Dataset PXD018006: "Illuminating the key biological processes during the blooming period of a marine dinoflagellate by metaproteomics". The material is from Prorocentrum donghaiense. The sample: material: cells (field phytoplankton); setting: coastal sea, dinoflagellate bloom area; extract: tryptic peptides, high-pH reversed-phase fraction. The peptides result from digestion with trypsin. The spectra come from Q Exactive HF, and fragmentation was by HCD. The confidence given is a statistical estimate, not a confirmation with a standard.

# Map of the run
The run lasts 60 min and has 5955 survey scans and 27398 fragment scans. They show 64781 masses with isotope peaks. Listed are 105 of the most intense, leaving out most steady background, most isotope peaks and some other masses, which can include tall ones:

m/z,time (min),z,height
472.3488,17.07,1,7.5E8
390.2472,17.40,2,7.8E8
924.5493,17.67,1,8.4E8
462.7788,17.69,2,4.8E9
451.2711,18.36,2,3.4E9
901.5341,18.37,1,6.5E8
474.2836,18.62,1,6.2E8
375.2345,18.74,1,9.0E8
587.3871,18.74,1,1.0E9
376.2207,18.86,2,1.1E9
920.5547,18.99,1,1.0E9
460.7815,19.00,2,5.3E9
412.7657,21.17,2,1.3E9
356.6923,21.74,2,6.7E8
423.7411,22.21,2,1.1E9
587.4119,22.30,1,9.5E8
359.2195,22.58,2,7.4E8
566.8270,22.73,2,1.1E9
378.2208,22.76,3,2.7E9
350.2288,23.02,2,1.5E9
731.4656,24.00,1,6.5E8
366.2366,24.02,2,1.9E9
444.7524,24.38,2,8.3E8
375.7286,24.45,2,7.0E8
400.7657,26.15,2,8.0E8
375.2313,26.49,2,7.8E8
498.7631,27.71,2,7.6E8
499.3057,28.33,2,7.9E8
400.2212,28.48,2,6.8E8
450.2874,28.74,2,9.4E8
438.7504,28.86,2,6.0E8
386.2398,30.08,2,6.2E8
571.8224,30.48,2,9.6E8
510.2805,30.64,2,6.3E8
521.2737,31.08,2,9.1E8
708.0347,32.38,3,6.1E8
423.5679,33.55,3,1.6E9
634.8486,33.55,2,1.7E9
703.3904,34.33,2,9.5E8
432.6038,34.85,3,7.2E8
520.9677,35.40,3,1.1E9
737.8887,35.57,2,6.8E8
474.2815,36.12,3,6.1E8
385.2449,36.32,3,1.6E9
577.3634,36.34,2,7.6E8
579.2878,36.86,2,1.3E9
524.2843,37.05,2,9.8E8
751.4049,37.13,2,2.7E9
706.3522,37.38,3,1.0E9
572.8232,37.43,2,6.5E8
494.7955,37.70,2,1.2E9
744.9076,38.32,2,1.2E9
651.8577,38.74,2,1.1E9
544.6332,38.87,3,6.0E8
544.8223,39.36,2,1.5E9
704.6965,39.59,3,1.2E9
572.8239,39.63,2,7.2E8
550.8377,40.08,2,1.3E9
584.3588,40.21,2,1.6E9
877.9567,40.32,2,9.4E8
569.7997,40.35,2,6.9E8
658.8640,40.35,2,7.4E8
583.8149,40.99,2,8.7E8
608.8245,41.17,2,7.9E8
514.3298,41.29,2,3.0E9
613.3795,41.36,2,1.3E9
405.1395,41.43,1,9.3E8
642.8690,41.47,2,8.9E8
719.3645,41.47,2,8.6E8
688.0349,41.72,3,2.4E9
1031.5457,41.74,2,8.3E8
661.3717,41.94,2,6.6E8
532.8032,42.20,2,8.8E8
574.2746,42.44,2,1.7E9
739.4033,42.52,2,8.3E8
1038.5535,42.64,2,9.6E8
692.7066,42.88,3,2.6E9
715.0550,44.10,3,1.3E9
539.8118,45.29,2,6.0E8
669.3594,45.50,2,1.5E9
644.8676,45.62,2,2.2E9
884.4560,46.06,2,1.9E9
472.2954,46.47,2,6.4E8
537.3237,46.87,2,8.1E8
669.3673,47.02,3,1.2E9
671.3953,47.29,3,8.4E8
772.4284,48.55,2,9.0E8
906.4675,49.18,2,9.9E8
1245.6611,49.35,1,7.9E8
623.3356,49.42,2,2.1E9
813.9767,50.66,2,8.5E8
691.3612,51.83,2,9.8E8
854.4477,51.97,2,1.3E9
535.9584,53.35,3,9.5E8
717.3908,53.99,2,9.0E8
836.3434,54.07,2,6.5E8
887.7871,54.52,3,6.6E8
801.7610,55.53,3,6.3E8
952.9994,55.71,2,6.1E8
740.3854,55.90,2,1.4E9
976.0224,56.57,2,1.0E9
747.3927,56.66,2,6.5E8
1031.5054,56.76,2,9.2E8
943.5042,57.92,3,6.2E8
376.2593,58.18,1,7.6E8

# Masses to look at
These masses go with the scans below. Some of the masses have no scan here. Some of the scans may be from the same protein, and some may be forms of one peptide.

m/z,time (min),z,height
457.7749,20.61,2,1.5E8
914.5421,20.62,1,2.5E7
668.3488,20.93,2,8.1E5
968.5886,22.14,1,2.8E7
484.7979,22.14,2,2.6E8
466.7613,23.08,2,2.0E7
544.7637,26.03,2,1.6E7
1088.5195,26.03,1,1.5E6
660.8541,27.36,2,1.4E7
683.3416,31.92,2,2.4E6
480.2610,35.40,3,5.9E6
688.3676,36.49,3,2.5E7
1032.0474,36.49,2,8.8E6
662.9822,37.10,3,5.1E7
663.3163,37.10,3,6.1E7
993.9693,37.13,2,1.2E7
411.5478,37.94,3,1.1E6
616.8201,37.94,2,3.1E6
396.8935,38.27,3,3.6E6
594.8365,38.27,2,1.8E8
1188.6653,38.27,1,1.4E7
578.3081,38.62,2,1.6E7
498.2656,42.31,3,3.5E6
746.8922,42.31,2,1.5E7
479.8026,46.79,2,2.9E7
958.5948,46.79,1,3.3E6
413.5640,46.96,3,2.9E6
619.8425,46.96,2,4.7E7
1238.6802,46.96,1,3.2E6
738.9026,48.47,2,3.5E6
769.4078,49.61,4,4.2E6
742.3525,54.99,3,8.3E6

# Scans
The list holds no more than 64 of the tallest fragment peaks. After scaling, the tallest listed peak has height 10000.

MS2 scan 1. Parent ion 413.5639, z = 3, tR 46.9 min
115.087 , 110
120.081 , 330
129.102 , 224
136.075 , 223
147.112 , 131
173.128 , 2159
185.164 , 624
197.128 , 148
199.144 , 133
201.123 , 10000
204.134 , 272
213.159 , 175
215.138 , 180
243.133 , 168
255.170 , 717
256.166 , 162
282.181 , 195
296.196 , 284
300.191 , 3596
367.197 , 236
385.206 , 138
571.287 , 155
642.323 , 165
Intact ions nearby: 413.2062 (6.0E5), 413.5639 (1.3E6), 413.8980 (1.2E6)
Identified fragments:
m/z 147.112: y1 +K
m/z 204.134: y2 +G
m/z 367.197: y3 +Y
m/z 571.287: y5 +GF
m/z 642.323: y6 +A
m/z 256.166: b3 +AAL
m/z 385.206: b4 +E
m/z 129.102: y1-H2O
m/z 115.087: a2
m/z 120.081: Imm-F
m/z 136.075: Imm-Y
Suggested sequence: AALEVLAGFYGK (0.90)

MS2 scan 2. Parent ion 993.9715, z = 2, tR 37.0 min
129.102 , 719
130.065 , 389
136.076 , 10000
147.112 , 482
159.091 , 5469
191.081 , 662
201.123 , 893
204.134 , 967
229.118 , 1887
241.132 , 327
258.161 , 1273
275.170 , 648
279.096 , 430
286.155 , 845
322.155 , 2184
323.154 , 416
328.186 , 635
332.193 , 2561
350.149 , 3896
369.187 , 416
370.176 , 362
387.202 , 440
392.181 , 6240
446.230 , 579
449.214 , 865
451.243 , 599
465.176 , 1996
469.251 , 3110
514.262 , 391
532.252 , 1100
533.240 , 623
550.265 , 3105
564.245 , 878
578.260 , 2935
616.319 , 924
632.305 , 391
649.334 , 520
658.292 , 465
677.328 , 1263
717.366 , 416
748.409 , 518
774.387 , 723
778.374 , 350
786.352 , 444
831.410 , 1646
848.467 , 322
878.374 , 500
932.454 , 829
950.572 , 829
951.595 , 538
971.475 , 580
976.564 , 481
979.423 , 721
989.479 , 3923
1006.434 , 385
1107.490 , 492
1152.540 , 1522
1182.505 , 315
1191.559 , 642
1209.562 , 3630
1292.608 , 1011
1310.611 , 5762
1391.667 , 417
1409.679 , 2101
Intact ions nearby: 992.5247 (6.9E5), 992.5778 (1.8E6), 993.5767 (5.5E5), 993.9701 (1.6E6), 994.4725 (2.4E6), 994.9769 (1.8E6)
Identified fragments:
m/z 147.112: y1 +K
m/z 204.134: y2 +G
m/z 275.170: y3 +A
m/z 332.193: y4 +G
m/z 469.251: y5 +H
m/z 616.319: y6 +F
m/z 717.366: y7 +T
m/z 774.387: y8 +G
m/z 831.410: y9 +G
m/z 932.454: y10 +T
m/z 989.479: y11 +G
m/z 1152.540: y12 +Y
m/z 1209.562: y13 +G
m/z 1310.611: y14 +T
m/z 1409.679: y15 +V
m/z 229.118: b2 +LD
m/z 392.181: b3 +Y
m/z 578.260: b4 +W
m/z 677.328: b5 +V
m/z 778.374: b6 +T
m/z 129.102: y1-H2O
m/z 971.475: y11-H2O
m/z 1191.559: y13-H2O
m/z 1292.608: y14-H2O
m/z 1391.667: y15-H2O
m/z 201.123: a2
m/z 550.265: a4
m/z 649.334: a5
m/z 258.161: int WV-CO
m/z 279.096: int DY
m/z 286.155: int WV
m/z 322.155: int YW-CO
m/z 350.149: int YW
m/z 387.202: int WVT
m/z 449.214: int YWV
m/z 465.176: int DYW
m/z 564.245: int DYWV
m/z 136.076: Imm-Y
m/z 159.091: Imm-W
Suggested sequence: LDYWVTGYGTGGTFHGAGK (0.99)

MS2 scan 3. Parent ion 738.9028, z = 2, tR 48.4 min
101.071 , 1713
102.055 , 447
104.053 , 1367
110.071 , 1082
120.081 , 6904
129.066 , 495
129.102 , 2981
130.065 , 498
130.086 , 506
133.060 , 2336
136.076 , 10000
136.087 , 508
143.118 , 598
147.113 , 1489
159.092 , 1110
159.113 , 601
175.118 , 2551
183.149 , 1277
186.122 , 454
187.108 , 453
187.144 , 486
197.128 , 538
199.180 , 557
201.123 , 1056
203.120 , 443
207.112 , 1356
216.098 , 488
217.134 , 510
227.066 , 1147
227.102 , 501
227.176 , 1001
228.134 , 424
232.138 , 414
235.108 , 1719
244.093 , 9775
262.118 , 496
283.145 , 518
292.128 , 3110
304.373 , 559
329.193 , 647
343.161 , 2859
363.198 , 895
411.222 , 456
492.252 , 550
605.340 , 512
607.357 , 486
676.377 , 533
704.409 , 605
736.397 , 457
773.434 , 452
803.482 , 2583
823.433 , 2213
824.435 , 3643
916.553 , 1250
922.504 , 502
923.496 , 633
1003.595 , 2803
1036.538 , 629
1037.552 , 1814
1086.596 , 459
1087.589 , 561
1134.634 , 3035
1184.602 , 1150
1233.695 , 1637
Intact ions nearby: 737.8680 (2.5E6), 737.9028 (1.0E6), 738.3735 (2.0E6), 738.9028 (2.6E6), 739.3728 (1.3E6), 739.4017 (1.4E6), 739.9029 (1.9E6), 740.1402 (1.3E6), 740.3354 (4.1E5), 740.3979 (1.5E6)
Identified fragments:
m/z 175.118: y1 +R
m/z 329.193: y3 +GP
m/z 492.252: y4 +Y
m/z 605.340: y5 +L
m/z 704.409: y6 +V
m/z 803.482: y7 +V
m/z 916.553: y8 +L
m/z 1003.595: y9 +S
m/z 1134.634: y10 +M
m/z 1233.695: y11 +V
m/z 244.093: b2 +DQ
m/z 343.161: b3 +V
m/z 227.066: b2-NH3
m/z 216.098: a2
m/z 201.123: int SL
m/z 228.134: int QV
m/z 101.071: Imm-Q
m/z 104.053: Imm-M
m/z 136.076: Imm-Y
Suggested sequence: DQVMSLVVLYGPR (0.90)

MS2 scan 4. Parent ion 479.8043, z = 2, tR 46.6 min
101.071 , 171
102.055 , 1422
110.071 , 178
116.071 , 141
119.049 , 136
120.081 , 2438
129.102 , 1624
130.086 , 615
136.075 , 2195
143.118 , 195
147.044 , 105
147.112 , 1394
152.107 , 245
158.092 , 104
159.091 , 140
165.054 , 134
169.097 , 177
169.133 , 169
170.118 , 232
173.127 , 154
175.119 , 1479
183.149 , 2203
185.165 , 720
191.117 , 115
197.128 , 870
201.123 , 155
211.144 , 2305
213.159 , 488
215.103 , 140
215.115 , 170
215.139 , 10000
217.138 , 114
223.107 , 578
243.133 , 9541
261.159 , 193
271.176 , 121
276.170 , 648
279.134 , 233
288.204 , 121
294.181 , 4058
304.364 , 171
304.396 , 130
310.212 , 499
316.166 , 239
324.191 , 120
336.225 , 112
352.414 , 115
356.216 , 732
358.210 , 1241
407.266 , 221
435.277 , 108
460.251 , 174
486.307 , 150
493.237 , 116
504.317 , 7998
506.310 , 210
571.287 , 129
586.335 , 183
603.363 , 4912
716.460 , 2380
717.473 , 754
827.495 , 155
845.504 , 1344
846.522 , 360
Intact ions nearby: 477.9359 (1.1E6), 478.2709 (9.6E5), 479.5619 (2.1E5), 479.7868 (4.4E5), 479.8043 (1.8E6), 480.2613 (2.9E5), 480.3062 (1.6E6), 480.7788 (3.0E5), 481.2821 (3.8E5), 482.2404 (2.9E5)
Identified fragments:
m/z 147.112: y1 +K
m/z 294.181: y2 +F
m/z 407.266: y3 +I
m/z 504.317: y4 +P
m/z 845.504: y7 +ELV
m/z 243.133: b2 +LE
m/z 356.216: b3 +L
m/z 129.102: y1-H2O
m/z 130.086: y1-NH3
m/z 276.170: y2-H2O
m/z 486.307: y4-H2O
m/z 827.495: y7-H2O
m/z 215.139: a2
m/z 169.133: int VP-CO
m/z 183.149: int PI-CO
m/z 185.165: int LV-CO
m/z 197.128: int VP
m/z 211.144: int PI
m/z 213.159: int LV
m/z 261.159: int IF
m/z 310.212: int LVP
m/z 358.210: int PIF
m/z 102.055: Imm-E
m/z 120.081: Imm-F
Suggested sequence: LELVPIFK (0.99)

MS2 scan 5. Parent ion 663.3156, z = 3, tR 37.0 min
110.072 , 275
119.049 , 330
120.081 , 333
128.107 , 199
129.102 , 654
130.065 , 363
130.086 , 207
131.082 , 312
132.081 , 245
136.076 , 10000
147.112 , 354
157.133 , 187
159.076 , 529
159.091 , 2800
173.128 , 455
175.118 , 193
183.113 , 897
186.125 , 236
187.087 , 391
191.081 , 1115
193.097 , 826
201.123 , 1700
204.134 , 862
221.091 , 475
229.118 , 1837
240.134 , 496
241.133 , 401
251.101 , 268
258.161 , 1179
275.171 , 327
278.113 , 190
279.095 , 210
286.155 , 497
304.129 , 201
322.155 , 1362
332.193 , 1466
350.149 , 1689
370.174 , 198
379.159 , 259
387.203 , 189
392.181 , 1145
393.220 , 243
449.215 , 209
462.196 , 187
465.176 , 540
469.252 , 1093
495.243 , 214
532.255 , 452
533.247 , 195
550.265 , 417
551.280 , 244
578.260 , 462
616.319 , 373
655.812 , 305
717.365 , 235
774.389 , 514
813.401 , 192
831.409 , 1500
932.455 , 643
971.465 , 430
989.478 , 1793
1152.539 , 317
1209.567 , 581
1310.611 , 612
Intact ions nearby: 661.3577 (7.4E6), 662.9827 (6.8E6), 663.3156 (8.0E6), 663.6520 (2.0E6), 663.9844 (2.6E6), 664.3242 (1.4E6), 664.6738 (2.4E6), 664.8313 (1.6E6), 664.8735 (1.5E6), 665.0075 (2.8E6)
Identified fragments:
m/z 147.112: y1 +K
m/z 204.134: y2 +G
m/z 275.171: y3 +A
m/z 332.193: y4 +G
m/z 469.252: y5 +H
m/z 616.319: y6 +F
m/z 717.365: y7 +T
m/z 774.389: y8 +G
m/z 831.409: y9 +G
m/z 932.455: y10 +T
m/z 989.478: y11 +G
m/z 495.243: y11++
m/z 1152.539: y12 +Y
m/z 1209.567: y13 +G
m/z 1310.611: y14 +T
m/z 655.812: y14++
m/z 229.118: b2 +LD
m/z 392.181: b3 +Y
m/z 578.260: b4 +W
m/z 129.102: y1-H2O
m/z 130.086: y1-NH3
m/z 186.125: y2-H2O
m/z 813.401: y9-H2O
m/z 971.465: y11-H2O
m/z 201.123: a2
m/z 550.265: a4
m/z 131.082: int TG-CO
m/z 159.076: int TG
m/z 193.097: int GY-CO
m/z 221.091: int GY
m/z 251.101: int DY-CO
m/z 258.161: int WV-CO
m/z 278.113: int GYG
m/z 279.095: int DY
m/z 286.155: int WV
m/z 322.155: int YW-CO
m/z 350.149: int YW
m/z 379.159: int TGYG
m/z 387.203: int WVT
m/z 449.215: int YWV
m/z 465.176: int DYW
m/z 110.072: Imm-H
m/z 120.081: Imm-F
m/z 136.076: Imm-Y
m/z 159.091: Imm-W
Suggested sequence: LDYWVTGYGTGGTFHGAGK with an M+1 precursor (0.99)

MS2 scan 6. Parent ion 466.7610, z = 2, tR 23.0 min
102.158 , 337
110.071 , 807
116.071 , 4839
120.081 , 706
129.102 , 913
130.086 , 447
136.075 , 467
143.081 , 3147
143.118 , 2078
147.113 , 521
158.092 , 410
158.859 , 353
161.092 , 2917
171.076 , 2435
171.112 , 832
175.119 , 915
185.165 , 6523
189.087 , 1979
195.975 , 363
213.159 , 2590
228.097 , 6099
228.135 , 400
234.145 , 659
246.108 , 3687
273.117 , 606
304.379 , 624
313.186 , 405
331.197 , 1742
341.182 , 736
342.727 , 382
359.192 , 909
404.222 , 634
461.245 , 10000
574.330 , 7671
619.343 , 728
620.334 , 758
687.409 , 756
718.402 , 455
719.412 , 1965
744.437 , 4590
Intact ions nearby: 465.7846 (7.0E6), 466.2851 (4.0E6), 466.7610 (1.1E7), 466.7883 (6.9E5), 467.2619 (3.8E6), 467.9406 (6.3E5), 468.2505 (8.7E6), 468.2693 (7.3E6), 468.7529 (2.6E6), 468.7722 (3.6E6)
Identified fragments:
m/z 175.119: y1 +R
m/z 404.222: y4 +ATG
m/z 461.245: y5 +G
m/z 574.330: y6 +L
m/z 687.409: y7 +L
m/z 744.437: y8 +G
m/z 189.087: b2 +ST
m/z 246.108: b3 +G
m/z 359.192: b4 +L
m/z 158.092: y1-NH3
m/z 171.076: b2-H2O
m/z 228.097: b3-H2O
m/z 341.182: b4-H2O
m/z 161.092: a2
m/z 331.197: a4
m/z 143.118: int GL-CO
m/z 171.112: int GL
Suggested sequence: STGLLGATGR (0.75) or STGLIGATGR (0.20)
I/L variants: identical fragment masses.

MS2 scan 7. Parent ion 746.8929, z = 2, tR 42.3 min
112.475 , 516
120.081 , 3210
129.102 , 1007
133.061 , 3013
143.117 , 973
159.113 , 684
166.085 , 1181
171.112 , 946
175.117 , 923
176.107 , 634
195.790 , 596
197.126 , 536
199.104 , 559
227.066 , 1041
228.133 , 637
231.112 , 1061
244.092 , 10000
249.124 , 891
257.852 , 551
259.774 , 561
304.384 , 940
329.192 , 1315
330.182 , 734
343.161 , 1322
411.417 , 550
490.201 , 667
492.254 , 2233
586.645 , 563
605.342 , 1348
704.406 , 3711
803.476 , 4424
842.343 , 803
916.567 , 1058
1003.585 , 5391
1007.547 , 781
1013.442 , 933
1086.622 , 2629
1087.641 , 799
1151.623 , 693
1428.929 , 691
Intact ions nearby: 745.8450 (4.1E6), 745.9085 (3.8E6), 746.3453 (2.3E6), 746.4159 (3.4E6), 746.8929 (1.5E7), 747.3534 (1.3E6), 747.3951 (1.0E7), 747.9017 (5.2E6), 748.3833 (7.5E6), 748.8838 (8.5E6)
Against scan 3, this peptide measures about 15.98 Da heavier. Recurring here: that scan's y1, y3, y4, y5, y6, y7, y8 and y9.
Identified fragments:
m/z 175.117: y1 +R
m/z 329.192: y3 +GP
m/z 492.254: y4 +Y
m/z 605.342: y5 +L
m/z 704.406: y6 +V
m/z 803.476: y7 +V
m/z 916.567: y8 +L
m/z 1003.585: y9 +S
m/z 244.092: b2 +DQ
m/z 343.161: b3 +V
m/z 490.201: b4 +M[Oxidation]
m/z 1086.622: y10-CH4SO
m/z 227.066: b2-NH3
m/z 228.133: int QV
Suggested sequence: DQVM[Oxidation]SLVVLYGPR (0.99)

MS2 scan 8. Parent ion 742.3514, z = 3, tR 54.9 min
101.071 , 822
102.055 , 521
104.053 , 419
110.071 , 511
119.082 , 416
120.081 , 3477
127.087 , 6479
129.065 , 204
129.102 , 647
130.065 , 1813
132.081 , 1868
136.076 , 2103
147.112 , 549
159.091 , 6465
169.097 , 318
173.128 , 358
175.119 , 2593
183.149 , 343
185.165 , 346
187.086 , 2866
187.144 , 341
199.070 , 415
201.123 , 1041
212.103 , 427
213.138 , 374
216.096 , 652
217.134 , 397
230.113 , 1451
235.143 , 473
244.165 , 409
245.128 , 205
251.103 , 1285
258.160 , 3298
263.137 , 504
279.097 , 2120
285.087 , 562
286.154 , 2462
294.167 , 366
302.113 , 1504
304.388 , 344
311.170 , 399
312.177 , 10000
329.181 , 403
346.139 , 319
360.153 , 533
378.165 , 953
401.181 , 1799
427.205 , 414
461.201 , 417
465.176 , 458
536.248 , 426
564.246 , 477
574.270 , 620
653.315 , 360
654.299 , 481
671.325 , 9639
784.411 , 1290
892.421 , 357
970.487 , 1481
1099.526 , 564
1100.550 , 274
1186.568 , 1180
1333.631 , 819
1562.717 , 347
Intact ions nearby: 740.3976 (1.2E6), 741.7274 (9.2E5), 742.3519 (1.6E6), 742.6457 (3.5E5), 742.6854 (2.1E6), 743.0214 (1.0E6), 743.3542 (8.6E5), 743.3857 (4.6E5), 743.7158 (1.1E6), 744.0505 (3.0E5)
Identified fragments:
m/z 175.119: y1 +R
m/z 312.177: y2 +H
m/z 427.205: y3 +D
m/z 574.270: y4 +F
m/z 671.325: y5 +P
m/z 784.411: y6 +I
m/z 970.487: y7 +W
m/z 1099.526: y8 +E
m/z 1186.568: y9 +S
m/z 1333.631: y10 +F
m/z 286.154: b2 +VW
m/z 401.181: b3 +D
m/z 564.246: b4 +Y
m/z 892.421: b7 +VTQ
m/z 294.167: y2-H2O
m/z 653.315: y5-H2O
m/z 654.299: y5-NH3
m/z 258.160: a2
m/z 536.248: a4
m/z 173.128: int VT-CO
m/z 201.123: int VT
m/z 212.103: int TQ-H2O
m/z 217.134: int PF-CO
m/z 230.113: int TQ
m/z 235.143: int YV-CO
m/z 245.128: int PF
m/z 251.103: int DY-CO
m/z 263.137: int YV
m/z 279.097: int DY
m/z 302.113: int WD
m/z 311.170: int VTQ-H2O
m/z 329.181: int VTQ
m/z 360.153: int PFD
m/z 378.165: int DYV
m/z 465.176: int WDY
m/z 101.071: Imm-Q
m/z 102.055: Imm-E
m/z 110.071: Imm-H
m/z 120.081: Imm-F
m/z 136.076: Imm-Y
m/z 159.091: Imm-W
Suggested sequence: VWDYVTQFSEWIPFDHR (0.99)

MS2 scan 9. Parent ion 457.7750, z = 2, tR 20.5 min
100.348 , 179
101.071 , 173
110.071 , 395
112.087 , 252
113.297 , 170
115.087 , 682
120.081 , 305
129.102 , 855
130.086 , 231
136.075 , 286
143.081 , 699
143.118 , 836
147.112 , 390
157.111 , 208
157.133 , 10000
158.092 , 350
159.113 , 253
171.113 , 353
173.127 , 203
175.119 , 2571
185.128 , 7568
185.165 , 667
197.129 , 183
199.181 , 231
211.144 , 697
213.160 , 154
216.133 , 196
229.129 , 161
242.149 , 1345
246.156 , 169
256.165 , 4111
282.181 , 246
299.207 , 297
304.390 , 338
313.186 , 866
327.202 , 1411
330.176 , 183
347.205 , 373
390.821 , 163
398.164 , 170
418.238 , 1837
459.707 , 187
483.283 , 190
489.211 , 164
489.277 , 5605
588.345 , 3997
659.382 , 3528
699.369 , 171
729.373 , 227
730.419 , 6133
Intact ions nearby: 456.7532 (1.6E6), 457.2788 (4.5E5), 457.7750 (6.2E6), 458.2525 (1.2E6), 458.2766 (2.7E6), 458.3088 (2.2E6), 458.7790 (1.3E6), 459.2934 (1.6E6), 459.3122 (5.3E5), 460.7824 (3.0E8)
Identified fragments:
m/z 175.119: y1 +R
m/z 246.156: y2 +A
m/z 347.205: y3 +T
m/z 418.238: y4 +A
m/z 489.277: y5 +A
m/z 588.345: y6 +V
m/z 659.382: y7 +A
m/z 730.419: y8 +A
m/z 185.128: b2 +AL
m/z 256.165: b3 +A
m/z 327.202: b4 +A
m/z 158.092: y1-NH3
m/z 229.129: y2-NH3
m/z 330.176: y3-NH3
m/z 157.133: a2
m/z 299.207: a4
m/z 115.087: int AA-CO
m/z 143.081: int AA
m/z 143.118: int AV-CO
m/z 171.113: int AV
m/z 242.149: int AAV
m/z 313.186: int AAVA
m/z 112.087: Imm-R-NH3
Suggested sequence: ALAAVAATAR (0.99)

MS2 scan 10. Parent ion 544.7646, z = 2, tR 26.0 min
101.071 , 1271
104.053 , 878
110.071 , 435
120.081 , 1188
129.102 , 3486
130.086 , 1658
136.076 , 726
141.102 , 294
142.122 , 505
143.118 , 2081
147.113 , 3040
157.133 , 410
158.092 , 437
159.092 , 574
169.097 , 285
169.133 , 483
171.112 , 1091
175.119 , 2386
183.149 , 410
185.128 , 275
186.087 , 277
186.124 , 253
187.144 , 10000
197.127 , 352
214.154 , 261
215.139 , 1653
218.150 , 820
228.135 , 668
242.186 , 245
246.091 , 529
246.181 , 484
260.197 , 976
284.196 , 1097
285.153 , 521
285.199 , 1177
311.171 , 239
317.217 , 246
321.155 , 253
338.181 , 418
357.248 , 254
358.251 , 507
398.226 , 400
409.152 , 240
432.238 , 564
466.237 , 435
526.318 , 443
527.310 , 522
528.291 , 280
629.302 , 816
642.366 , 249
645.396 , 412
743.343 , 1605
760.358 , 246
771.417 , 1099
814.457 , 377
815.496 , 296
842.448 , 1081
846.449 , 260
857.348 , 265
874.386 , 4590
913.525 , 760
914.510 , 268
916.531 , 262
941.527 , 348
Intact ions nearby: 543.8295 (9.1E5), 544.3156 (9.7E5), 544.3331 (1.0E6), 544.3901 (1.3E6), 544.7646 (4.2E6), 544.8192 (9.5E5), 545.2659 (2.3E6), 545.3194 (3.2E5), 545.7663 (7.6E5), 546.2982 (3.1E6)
Identified fragments:
m/z 175.119: y1 +R
m/z 338.181: y2 +Y
m/z 466.237: y3 +Q
m/z 629.302: y4 +Y
m/z 743.343: y5 +N
m/z 874.386: y6 +M
m/z 215.139: b2 +TI
m/z 158.092: y1-NH3
m/z 321.155: y2-NH3
m/z 197.127: b2-H2O
m/z 187.144: a2
m/z 246.091: int MN
m/z 409.152: int MNY
m/z 101.071: Imm-Q
m/z 104.053: Imm-M
m/z 136.076: Imm-Y
Suggested sequence: TIMNYQYR (0.99)

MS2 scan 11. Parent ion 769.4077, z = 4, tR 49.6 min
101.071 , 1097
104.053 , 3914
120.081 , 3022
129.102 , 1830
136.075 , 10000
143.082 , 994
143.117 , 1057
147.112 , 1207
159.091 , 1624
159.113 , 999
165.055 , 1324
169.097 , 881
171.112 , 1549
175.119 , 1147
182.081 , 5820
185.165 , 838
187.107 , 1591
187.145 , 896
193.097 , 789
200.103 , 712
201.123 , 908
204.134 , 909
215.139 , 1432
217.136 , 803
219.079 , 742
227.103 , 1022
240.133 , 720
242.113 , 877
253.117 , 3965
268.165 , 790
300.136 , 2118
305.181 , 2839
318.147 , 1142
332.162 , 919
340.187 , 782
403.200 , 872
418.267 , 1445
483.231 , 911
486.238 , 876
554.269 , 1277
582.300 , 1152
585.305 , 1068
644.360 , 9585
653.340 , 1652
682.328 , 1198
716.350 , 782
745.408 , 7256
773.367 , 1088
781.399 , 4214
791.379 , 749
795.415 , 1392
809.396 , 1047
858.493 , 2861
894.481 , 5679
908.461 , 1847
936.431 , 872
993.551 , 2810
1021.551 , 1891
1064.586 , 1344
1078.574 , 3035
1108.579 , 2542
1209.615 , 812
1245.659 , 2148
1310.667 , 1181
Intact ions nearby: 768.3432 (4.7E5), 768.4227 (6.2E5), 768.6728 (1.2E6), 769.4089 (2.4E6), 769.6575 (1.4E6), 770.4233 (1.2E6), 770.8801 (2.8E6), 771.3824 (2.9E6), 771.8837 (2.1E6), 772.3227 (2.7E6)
Identified fragments: no ion series assigned
Suggested sequence: none found

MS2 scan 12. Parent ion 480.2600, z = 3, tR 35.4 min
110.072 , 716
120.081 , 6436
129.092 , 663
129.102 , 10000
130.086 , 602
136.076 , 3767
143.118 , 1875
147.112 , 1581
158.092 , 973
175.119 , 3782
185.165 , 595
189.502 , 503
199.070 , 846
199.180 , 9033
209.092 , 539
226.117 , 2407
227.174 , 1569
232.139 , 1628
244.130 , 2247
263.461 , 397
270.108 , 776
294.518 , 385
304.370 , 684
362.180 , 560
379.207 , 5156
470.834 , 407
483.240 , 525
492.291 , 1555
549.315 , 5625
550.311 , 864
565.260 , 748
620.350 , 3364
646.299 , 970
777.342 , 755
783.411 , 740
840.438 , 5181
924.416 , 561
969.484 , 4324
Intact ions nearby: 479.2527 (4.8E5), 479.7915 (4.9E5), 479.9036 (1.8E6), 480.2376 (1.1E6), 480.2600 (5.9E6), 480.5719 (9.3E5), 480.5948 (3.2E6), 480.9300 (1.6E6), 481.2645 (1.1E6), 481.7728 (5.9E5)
Identified fragments:
m/z 175.119: y1 +R
m/z 232.139: y2 +G
m/z 379.207: y3 +F
m/z 492.291: y4 +L
m/z 549.315: y5 +G
m/z 620.350: y6 +A
m/z 783.411: y7 +Y
m/z 840.438: y8 +G
m/z 969.484: y9 +E
m/z 227.174: b2 +II
m/z 158.092: y1-NH3
m/z 362.180: y3-NH3
m/z 199.180: a2
m/z 244.130: int DK
m/z 120.081: Imm-F
m/z 136.076: Imm-Y
Suggested sequence: IIDKEGYAGLFGR (0.99)

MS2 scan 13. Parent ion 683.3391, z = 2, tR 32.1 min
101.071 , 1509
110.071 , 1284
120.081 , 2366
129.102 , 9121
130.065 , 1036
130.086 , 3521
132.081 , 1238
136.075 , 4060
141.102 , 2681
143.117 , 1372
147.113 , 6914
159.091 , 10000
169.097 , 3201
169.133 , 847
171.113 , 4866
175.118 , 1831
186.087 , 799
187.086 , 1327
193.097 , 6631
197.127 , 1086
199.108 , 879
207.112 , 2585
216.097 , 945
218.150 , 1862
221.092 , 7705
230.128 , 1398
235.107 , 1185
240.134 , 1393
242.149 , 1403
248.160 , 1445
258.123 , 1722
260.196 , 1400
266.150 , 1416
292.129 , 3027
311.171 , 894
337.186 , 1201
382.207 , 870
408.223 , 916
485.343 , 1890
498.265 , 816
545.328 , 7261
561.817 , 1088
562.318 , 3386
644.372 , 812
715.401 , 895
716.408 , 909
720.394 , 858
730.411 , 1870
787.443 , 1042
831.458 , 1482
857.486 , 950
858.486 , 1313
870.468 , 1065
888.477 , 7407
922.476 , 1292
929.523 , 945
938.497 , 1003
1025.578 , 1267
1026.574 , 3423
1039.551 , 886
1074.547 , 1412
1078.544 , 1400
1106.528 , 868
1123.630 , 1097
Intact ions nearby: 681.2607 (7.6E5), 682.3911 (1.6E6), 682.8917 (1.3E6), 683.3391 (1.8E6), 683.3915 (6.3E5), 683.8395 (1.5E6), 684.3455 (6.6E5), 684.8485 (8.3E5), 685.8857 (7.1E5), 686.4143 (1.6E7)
Identified fragments:
m/z 147.113: y1 +K
m/z 248.160: y2 +T
m/z 545.328: y5 +PSL
m/z 730.411: y7 +GQ
m/z 831.458: y8 +T
m/z 888.477: y9 +G
m/z 1074.547: y10 +W
m/z 221.092: b2 +GY
m/z 292.129: b3 +A
m/z 129.102: y1-H2O
m/z 130.086: y1-NH3
m/z 870.468: y9-H2O
m/z 193.097: a2
m/z 186.087: int GQ
m/z 207.112: int YA-CO
m/z 216.097: int GTG
m/z 230.128: int AW-CO
m/z 235.107: int YA
m/z 258.123: int AW
m/z 101.071: Imm-Q
m/z 136.075: Imm-Y
m/z 159.091: Imm-W
Suggested sequence: GYAWGTGQPSLTK (0.90)

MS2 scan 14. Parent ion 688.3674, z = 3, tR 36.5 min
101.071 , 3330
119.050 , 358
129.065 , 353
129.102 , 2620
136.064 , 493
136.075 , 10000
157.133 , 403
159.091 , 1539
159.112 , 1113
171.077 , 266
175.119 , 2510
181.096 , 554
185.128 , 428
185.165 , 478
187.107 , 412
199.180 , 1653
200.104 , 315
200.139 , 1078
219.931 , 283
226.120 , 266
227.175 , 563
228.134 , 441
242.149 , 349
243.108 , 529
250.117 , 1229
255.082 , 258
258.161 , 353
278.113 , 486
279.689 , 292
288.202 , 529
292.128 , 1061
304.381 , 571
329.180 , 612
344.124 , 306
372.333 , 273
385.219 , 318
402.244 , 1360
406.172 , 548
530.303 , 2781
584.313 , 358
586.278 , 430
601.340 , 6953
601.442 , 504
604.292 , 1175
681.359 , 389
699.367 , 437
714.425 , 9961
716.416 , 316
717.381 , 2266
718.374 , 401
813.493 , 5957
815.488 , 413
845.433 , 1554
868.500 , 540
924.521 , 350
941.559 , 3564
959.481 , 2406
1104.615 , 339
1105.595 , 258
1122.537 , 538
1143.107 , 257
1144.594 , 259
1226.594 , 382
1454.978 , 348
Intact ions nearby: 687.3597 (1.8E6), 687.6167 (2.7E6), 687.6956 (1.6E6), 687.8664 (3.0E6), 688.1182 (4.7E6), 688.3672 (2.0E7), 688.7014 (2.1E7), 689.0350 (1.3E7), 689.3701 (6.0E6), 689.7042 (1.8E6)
Identified fragments:
m/z 175.119: y1 +R
m/z 288.202: y2 +L
m/z 402.244: y3 +N
m/z 530.303: y4 +Q
m/z 1104.615: y9
m/z 200.139: b2 +KA
m/z 329.180: b3 +E
m/z 604.292: b6 +TSS
m/z 717.381: b7 +L
m/z 845.433: b8 +Q
m/z 959.481: b9 +N
m/z 385.219: y3-NH3
m/z 586.278: b6-H2O
m/z 699.367: b7-H2O
m/z 101.071: Imm-Q
Suggested sequence: KAETSSLQNFQVLSQNLR (0.99)

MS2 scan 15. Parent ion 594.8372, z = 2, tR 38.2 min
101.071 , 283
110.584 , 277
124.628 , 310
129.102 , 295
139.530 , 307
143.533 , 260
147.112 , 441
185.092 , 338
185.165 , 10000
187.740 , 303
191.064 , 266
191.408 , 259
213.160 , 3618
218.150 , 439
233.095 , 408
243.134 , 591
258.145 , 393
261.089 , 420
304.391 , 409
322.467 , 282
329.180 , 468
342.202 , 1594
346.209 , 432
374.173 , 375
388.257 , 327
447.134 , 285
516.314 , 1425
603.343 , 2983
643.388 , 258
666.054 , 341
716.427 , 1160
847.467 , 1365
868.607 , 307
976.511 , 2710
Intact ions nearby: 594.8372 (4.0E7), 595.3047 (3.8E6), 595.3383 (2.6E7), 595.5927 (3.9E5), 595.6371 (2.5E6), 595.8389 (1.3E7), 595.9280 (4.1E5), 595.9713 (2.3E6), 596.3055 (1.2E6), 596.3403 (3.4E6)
Identified fragments:
m/z 147.112: y1 +K
m/z 218.150: y2 +A
m/z 346.209: y3 +Q
m/z 516.314: y5 +GL
m/z 603.343: y6 +S
m/z 716.427: y7 +L
m/z 847.467: y8 +M
m/z 976.511: y9 +E
m/z 213.160: b2 +VI
m/z 342.202: b3 +E
m/z 129.102: y1-H2O
m/z 329.180: y3-NH3
m/z 185.165: a2
m/z 233.095: int EM-CO
m/z 243.134: int IE
m/z 258.145: int LSG
m/z 261.089: int EM
m/z 374.173: int IEM
m/z 101.071: Imm-Q
Suggested sequence: VIEMLSGLQAK (0.99)

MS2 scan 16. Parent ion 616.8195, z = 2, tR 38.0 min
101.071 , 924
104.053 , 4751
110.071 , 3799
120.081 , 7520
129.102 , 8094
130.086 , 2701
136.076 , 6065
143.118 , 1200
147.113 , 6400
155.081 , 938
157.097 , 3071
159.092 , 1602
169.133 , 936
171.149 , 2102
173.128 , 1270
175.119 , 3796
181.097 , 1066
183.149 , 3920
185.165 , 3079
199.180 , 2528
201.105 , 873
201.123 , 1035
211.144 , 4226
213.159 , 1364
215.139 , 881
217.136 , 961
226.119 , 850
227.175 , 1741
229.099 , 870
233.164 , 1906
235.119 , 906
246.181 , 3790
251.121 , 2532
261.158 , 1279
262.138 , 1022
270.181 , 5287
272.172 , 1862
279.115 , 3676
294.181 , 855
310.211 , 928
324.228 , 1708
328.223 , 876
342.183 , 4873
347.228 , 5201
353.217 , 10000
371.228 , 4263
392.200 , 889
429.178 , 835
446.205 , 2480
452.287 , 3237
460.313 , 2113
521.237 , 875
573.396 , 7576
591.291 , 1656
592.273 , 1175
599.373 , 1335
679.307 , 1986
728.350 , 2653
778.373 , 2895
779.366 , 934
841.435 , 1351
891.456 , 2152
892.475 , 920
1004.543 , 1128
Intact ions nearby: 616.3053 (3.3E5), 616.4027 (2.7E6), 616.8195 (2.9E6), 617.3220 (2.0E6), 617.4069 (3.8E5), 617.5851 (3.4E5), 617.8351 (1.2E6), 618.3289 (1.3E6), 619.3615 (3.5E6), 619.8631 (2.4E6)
Identified fragments:
m/z 175.119: y1 +R
m/z 591.291: y5
m/z 728.350: y6 +H
m/z 841.435: y7 +I
m/z 279.115: b2 +MF
m/z 392.200: b3 +I
m/z 251.121: a2
m/z 104.053: Imm-M
m/z 110.071: Imm-H
m/z 120.081: Imm-F
Suggested sequence: MFIIHEVMGR (0.98)

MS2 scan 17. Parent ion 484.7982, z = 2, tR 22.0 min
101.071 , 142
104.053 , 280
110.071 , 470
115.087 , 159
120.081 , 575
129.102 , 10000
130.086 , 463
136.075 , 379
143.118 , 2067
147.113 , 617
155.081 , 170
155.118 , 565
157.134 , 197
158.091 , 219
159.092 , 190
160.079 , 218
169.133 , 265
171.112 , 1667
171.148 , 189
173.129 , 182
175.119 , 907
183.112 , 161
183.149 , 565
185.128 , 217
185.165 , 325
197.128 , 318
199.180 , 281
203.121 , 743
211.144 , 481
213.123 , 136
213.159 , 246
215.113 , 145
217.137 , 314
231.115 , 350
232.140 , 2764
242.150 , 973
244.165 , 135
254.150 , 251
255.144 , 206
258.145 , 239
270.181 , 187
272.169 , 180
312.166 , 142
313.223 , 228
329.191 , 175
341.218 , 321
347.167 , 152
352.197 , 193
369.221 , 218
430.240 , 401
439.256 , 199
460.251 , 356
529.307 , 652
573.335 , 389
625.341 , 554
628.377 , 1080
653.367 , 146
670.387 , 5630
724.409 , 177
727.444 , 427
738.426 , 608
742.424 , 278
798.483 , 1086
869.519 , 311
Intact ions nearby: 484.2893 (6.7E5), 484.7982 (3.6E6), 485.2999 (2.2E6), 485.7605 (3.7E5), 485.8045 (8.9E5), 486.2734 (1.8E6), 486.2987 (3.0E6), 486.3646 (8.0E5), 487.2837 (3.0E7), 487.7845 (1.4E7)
Identified fragments:
m/z 175.119: y1 +R
m/z 272.169: y2 +P
m/z 329.191: y3 +G
m/z 430.240: y4 +T
m/z 529.307: y5 +V
m/z 628.377: y6 +V
m/z 727.444: y7 +V
m/z 798.483: y8 +A
m/z 869.519: y9 +A
m/z 171.112: b2 +VA
m/z 242.150: b3 +A
m/z 341.218: b4 +V
m/z 158.091: y1-NH3
m/z 255.144: y2-NH3
m/z 312.166: y3-NH3
m/z 143.118: a2
m/z 313.223: a4
m/z 258.145: int VTG
m/z 270.181: int AVV
Suggested sequence: VAAVVVTGPR (0.99)

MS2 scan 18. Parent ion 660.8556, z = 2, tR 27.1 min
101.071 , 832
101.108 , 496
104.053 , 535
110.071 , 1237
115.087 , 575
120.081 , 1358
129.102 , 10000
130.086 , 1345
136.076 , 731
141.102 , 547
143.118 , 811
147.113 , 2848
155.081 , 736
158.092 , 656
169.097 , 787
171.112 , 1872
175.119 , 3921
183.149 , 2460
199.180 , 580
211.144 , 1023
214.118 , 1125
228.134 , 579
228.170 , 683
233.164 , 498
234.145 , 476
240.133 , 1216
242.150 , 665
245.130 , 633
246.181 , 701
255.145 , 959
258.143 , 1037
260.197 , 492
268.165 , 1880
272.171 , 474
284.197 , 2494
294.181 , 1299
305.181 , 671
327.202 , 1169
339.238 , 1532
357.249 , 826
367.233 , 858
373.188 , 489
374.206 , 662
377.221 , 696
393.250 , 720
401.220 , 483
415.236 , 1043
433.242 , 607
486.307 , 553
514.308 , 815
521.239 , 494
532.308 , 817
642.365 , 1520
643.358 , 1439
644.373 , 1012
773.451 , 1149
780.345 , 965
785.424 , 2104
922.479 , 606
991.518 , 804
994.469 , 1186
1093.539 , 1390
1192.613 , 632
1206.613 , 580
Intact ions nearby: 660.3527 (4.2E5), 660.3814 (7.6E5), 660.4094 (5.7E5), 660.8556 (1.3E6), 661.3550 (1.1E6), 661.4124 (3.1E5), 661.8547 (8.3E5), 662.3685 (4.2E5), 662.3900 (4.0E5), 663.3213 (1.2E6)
Identified fragments:
m/z 147.113: y1 +K
m/z 305.181: y3 +SA
m/z 433.242: y4 +Q
m/z 532.308: y5 +V
m/z 773.451: y7 +LQ
m/z 991.518: y9 +SM
m/z 1206.613: y12 +GSA
m/z 171.112: b2 +IG
m/z 258.143: b3 +S
m/z 129.102: y1-H2O
m/z 130.086: y1-NH3
m/z 240.133: b3-H2O
m/z 143.118: a2
m/z 373.188: int MLQ
m/z 101.071: Imm-Q
m/z 101.108: Imm-K
m/z 104.053: Imm-M
Suggested sequence: IGSASMLQVQSAK with an M+1 precursor (0.99)

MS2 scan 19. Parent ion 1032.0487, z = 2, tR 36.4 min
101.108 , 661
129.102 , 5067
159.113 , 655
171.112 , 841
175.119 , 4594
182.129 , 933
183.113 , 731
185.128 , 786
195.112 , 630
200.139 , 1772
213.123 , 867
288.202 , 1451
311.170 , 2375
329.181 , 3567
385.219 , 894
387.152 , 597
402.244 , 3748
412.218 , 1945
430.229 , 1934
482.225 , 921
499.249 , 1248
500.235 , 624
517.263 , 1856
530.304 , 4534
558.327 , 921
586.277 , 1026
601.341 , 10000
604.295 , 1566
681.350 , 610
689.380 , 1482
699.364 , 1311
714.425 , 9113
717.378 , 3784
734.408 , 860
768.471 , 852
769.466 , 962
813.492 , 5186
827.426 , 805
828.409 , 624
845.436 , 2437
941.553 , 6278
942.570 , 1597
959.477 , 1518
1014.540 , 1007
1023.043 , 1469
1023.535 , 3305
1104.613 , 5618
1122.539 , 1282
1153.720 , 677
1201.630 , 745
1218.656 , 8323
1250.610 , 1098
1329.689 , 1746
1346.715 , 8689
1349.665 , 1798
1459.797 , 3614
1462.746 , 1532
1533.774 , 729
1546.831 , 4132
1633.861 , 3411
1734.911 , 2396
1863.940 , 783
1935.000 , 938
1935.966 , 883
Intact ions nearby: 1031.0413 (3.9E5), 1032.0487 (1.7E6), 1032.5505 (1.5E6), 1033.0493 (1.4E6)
The same neutral mass as scan 14, at another charge and at about the same time. The peaks in common include scan 14's b7, b8, b9, y1, y2, y3, y4 and y9.
Identified fragments:
m/z 175.119: y1 +R
m/z 288.202: y2 +L
m/z 402.244: y3 +N
m/z 530.304: y4 +Q
m/z 1104.613: y9
m/z 1218.656: y10 +N
m/z 1346.715: y11 +Q
m/z 1459.797: y12 +L
m/z 1546.831: y13 +S
m/z 1633.861: y14 +S
m/z 1734.911: y15 +T
m/z 1863.940: y16 +E
m/z 1935.000: y17 +A
m/z 200.139: b2 +KA
m/z 329.181: b3 +E
m/z 430.229: b4 +T
m/z 517.263: b5 +S
m/z 604.295: b6 +S
m/z 717.378: b7 +L
m/z 845.436: b8 +Q
m/z 959.477: b9 +N
m/z 1533.774: b14
m/z 385.219: y3-NH3
m/z 1201.630: y10-NH3
m/z 1329.689: y11-NH3
m/z 182.129: b2-H2O
m/z 183.113: b2-NH3
m/z 311.170: b3-H2O
m/z 412.218: b4-H2O
m/z 499.249: b5-H2O
m/z 500.235: b5-NH3
m/z 586.277: b6-H2O
m/z 699.364: b7-H2O
m/z 827.426: b8-H2O
m/z 828.409: b8-NH3
m/z 101.108: a1
m/z 689.380: a7
m/z 1023.043: parent-H2O++
m/z 1023.535: parent-NH3++
Suggested sequence: KAETSSLQNFQVLSQNLR (0.99)

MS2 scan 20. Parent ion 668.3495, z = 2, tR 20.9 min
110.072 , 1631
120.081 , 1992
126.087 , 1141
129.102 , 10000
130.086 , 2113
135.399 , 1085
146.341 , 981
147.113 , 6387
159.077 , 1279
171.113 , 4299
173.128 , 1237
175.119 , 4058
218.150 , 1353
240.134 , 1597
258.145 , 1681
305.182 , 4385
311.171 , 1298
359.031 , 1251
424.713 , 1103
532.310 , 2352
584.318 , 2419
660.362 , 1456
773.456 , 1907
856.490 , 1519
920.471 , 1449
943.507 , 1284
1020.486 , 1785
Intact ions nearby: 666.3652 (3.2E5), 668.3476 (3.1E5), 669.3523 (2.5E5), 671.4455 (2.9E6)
Identified fragments:
m/z 147.113: y1 +K
m/z 218.150: y2 +A
m/z 305.182: y3 +S
m/z 532.310: y5 +VQ
m/z 660.362: y6 +Q
m/z 773.456: y7 +L
m/z 171.113: b2 +IG
m/z 258.145: b3 +S
m/z 129.102: y1-H2O
m/z 130.086: y1-NH3
m/z 856.490: y8-CH4SO
m/z 240.134: b3-H2O
m/z 311.171: b4-H2O
m/z 159.077: int SA
Suggested sequence: IGSASM[Oxidation]LQVQSAK (0.99)

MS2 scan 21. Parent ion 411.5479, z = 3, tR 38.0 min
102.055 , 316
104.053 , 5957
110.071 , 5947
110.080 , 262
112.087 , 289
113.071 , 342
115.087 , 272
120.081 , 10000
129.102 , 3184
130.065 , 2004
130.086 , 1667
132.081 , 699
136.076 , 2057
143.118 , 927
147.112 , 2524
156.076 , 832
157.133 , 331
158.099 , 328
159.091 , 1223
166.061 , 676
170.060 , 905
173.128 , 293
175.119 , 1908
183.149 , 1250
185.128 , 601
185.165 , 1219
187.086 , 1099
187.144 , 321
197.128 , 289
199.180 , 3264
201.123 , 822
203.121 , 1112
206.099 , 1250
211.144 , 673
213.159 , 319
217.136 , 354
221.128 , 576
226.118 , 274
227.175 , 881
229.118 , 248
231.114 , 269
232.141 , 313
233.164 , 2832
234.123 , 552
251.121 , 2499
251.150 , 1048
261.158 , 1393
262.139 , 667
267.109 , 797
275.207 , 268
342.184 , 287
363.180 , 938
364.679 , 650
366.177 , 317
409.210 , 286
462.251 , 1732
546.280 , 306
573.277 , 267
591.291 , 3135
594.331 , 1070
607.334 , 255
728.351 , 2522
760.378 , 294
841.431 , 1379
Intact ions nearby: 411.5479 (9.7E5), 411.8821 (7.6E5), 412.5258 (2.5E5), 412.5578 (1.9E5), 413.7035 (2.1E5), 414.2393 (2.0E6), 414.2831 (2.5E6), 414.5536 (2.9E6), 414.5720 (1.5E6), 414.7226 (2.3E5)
The same neutral mass as scan 16, in a different charge state and at about the same time. Recurring here: that scan's y1, y5, y6 and y7.
Identified fragments:
m/z 175.119: y1 +R
m/z 232.141: y2 +G
m/z 363.180: y3 +M
m/z 462.251: y4 +V
m/z 591.291: y5 +E
m/z 728.351: y6 +H
m/z 364.679: y6++
m/z 841.431: y7 +I
m/z 573.277: y5-H2O
m/z 251.121: a2
m/z 199.180: int II-CO
m/z 201.123: int EV-CO
m/z 203.121: int VM-CO
m/z 227.175: int II
m/z 229.118: int EV
m/z 231.114: int VM
m/z 233.164: int FI-CO
m/z 251.150: int IH
m/z 261.158: int FI
m/z 267.109: int HE
m/z 366.177: int HEV
m/z 102.055: Imm-E
m/z 104.053: Imm-M
m/z 110.071: Imm-H
m/z 112.087: Imm-R-NH3
m/z 120.081: Imm-F
Suggested sequence: MFIIHEVMGR (0.99)

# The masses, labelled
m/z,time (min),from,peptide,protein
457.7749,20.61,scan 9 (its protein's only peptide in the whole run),ALAAVAATAR,Uncharacterized protein (A0ABN9V2A4) (rests on one peptide)
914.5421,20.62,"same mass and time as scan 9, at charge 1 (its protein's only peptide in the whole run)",ALAAVAATAR,Uncharacterized protein (A0ABN9V2A4) (rests on one peptide)
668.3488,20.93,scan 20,IGSASM[Oxidation]LQVQSAK,Uncharacterized protein (A0ABN9RG54)
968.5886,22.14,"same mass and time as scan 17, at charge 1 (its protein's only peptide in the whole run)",VAAVVVTGPR,Uncharacterized protein (A0ABN9Q8L6) (rests on one peptide)
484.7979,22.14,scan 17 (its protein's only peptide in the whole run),VAAVVVTGPR,Uncharacterized protein (A0ABN9Q8L6) (rests on one peptide)
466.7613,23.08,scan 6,STGLLGATGR (I or L uncertain),fructose-bisphosphatase (A0ABN9WTR9)
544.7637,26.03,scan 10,TIMNYQYR,Mitochondrial carrier protein (A0ABN9Y2V0)
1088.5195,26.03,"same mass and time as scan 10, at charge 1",TIMNYQYR,Mitochondrial carrier protein (A0ABN9Y2V0)
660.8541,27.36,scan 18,IGSASMLQVQSAK with an M+1 precursor,Uncharacterized protein (A0ABN9RG54)
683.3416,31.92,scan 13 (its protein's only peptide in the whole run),GYAWGTGQPSLTK,Serine aminopeptidase S33 domain-containing protein (A0ABN9RLH9) (rests on one peptide)
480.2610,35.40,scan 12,IIDKEGYAGLFGR,Mitochondrial carrier protein (A0ABN9Y2V0)
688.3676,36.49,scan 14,KAETSSLQNFQVLSQNLR,Uncharacterized protein (A0ABN9RG54)
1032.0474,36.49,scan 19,KAETSSLQNFQVLSQNLR,Uncharacterized protein (A0ABN9RG54)
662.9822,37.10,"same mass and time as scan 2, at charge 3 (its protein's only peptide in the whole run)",LDYWVTGYGTGGTFHGAGK,Tryptophan synthase beta chain-like PALP domain-containing protein (A0ABN9RTS0) (rests on one peptide)
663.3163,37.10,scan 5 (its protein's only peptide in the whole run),LDYWVTGYGTGGTFHGAGK with an M+1 precursor,Tryptophan synthase beta chain-like PALP domain-containing protein (A0ABN9RTS0) (rests on one peptide)
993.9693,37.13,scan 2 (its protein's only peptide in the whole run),LDYWVTGYGTGGTFHGAGK,Tryptophan synthase beta chain-like PALP domain-containing protein (A0ABN9RTS0) (rests on one peptide)
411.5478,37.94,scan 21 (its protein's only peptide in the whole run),MFIIHEVMGR,Phosphofructokinase domain-containing protein (A0ABN9RGM1) (rests on one peptide)
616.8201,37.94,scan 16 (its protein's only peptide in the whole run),MFIIHEVMGR,Phosphofructokinase domain-containing protein (A0ABN9RGM1) (rests on one peptide)
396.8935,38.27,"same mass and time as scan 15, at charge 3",VIEMLSGLQAK,Uncharacterized protein (A0ABN9RG54)
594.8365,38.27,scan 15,VIEMLSGLQAK,Uncharacterized protein (A0ABN9RG54)
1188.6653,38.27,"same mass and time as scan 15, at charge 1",VIEMLSGLQAK,Uncharacterized protein (A0ABN9RG54)
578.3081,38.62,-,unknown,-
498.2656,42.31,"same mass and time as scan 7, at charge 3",DQVM[Oxidation]SLVVLYGPR,fructose-bisphosphatase (A0ABN9WTR9)
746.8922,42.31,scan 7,DQVM[Oxidation]SLVVLYGPR,fructose-bisphosphatase (A0ABN9WTR9)
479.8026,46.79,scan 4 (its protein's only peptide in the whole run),LELVPIFK,PS II complex 12 kDa extrinsic protein (A0ABN9X938) (rests on one peptide)
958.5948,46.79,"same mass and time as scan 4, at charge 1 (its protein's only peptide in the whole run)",LELVPIFK,PS II complex 12 kDa extrinsic protein (A0ABN9X938) (rests on one peptide)
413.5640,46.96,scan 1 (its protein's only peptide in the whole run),AALEVLAGFYGK,Uncharacterized protein (A0ABN9WAM1) (rests on one peptide)
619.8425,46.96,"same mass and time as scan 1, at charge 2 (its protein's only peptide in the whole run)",AALEVLAGFYGK,Uncharacterized protein (A0ABN9WAM1) (rests on one peptide)
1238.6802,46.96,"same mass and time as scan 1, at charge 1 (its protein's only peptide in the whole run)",AALEVLAGFYGK,Uncharacterized protein (A0ABN9WAM1) (rests on one peptide)
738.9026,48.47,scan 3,DQVMSLVVLYGPR,fructose-bisphosphatase (A0ABN9WTR9)
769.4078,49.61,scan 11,unknown,-
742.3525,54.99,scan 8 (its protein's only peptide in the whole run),VWDYVTQFSEWIPFDHR,UDP-galactopyranose mutase C-terminal domain-containing protein (A0ABN9XZD4) (rests on one peptide)

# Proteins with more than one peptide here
- Scans 3, 6 and 7: 2 peptides of fructose-bisphosphatase (PCOR1329_LOCUS69650, A0ABN9WTR9, Prorocentrum cordatum). These scans cover residues 390-412 of its 576 residues.
- Scans 10 and 12: 2 peptides of Mitochondrial carrier protein (PCOR1329_LOCUS81173, A0ABN9Y2V0, Prorocentrum cordatum). These scans cover residues 46-53 and 243-255 of its 284 residues.
- Scans 14, 15, 18, 19 and 20: 3 peptides of Uncharacterized protein (PCOR1329_LOCUS20054, A0ABN9RG54, Prorocentrum cordatum). These scans cover residues 27-37, 151-163 and 246-263 of its 688 residues.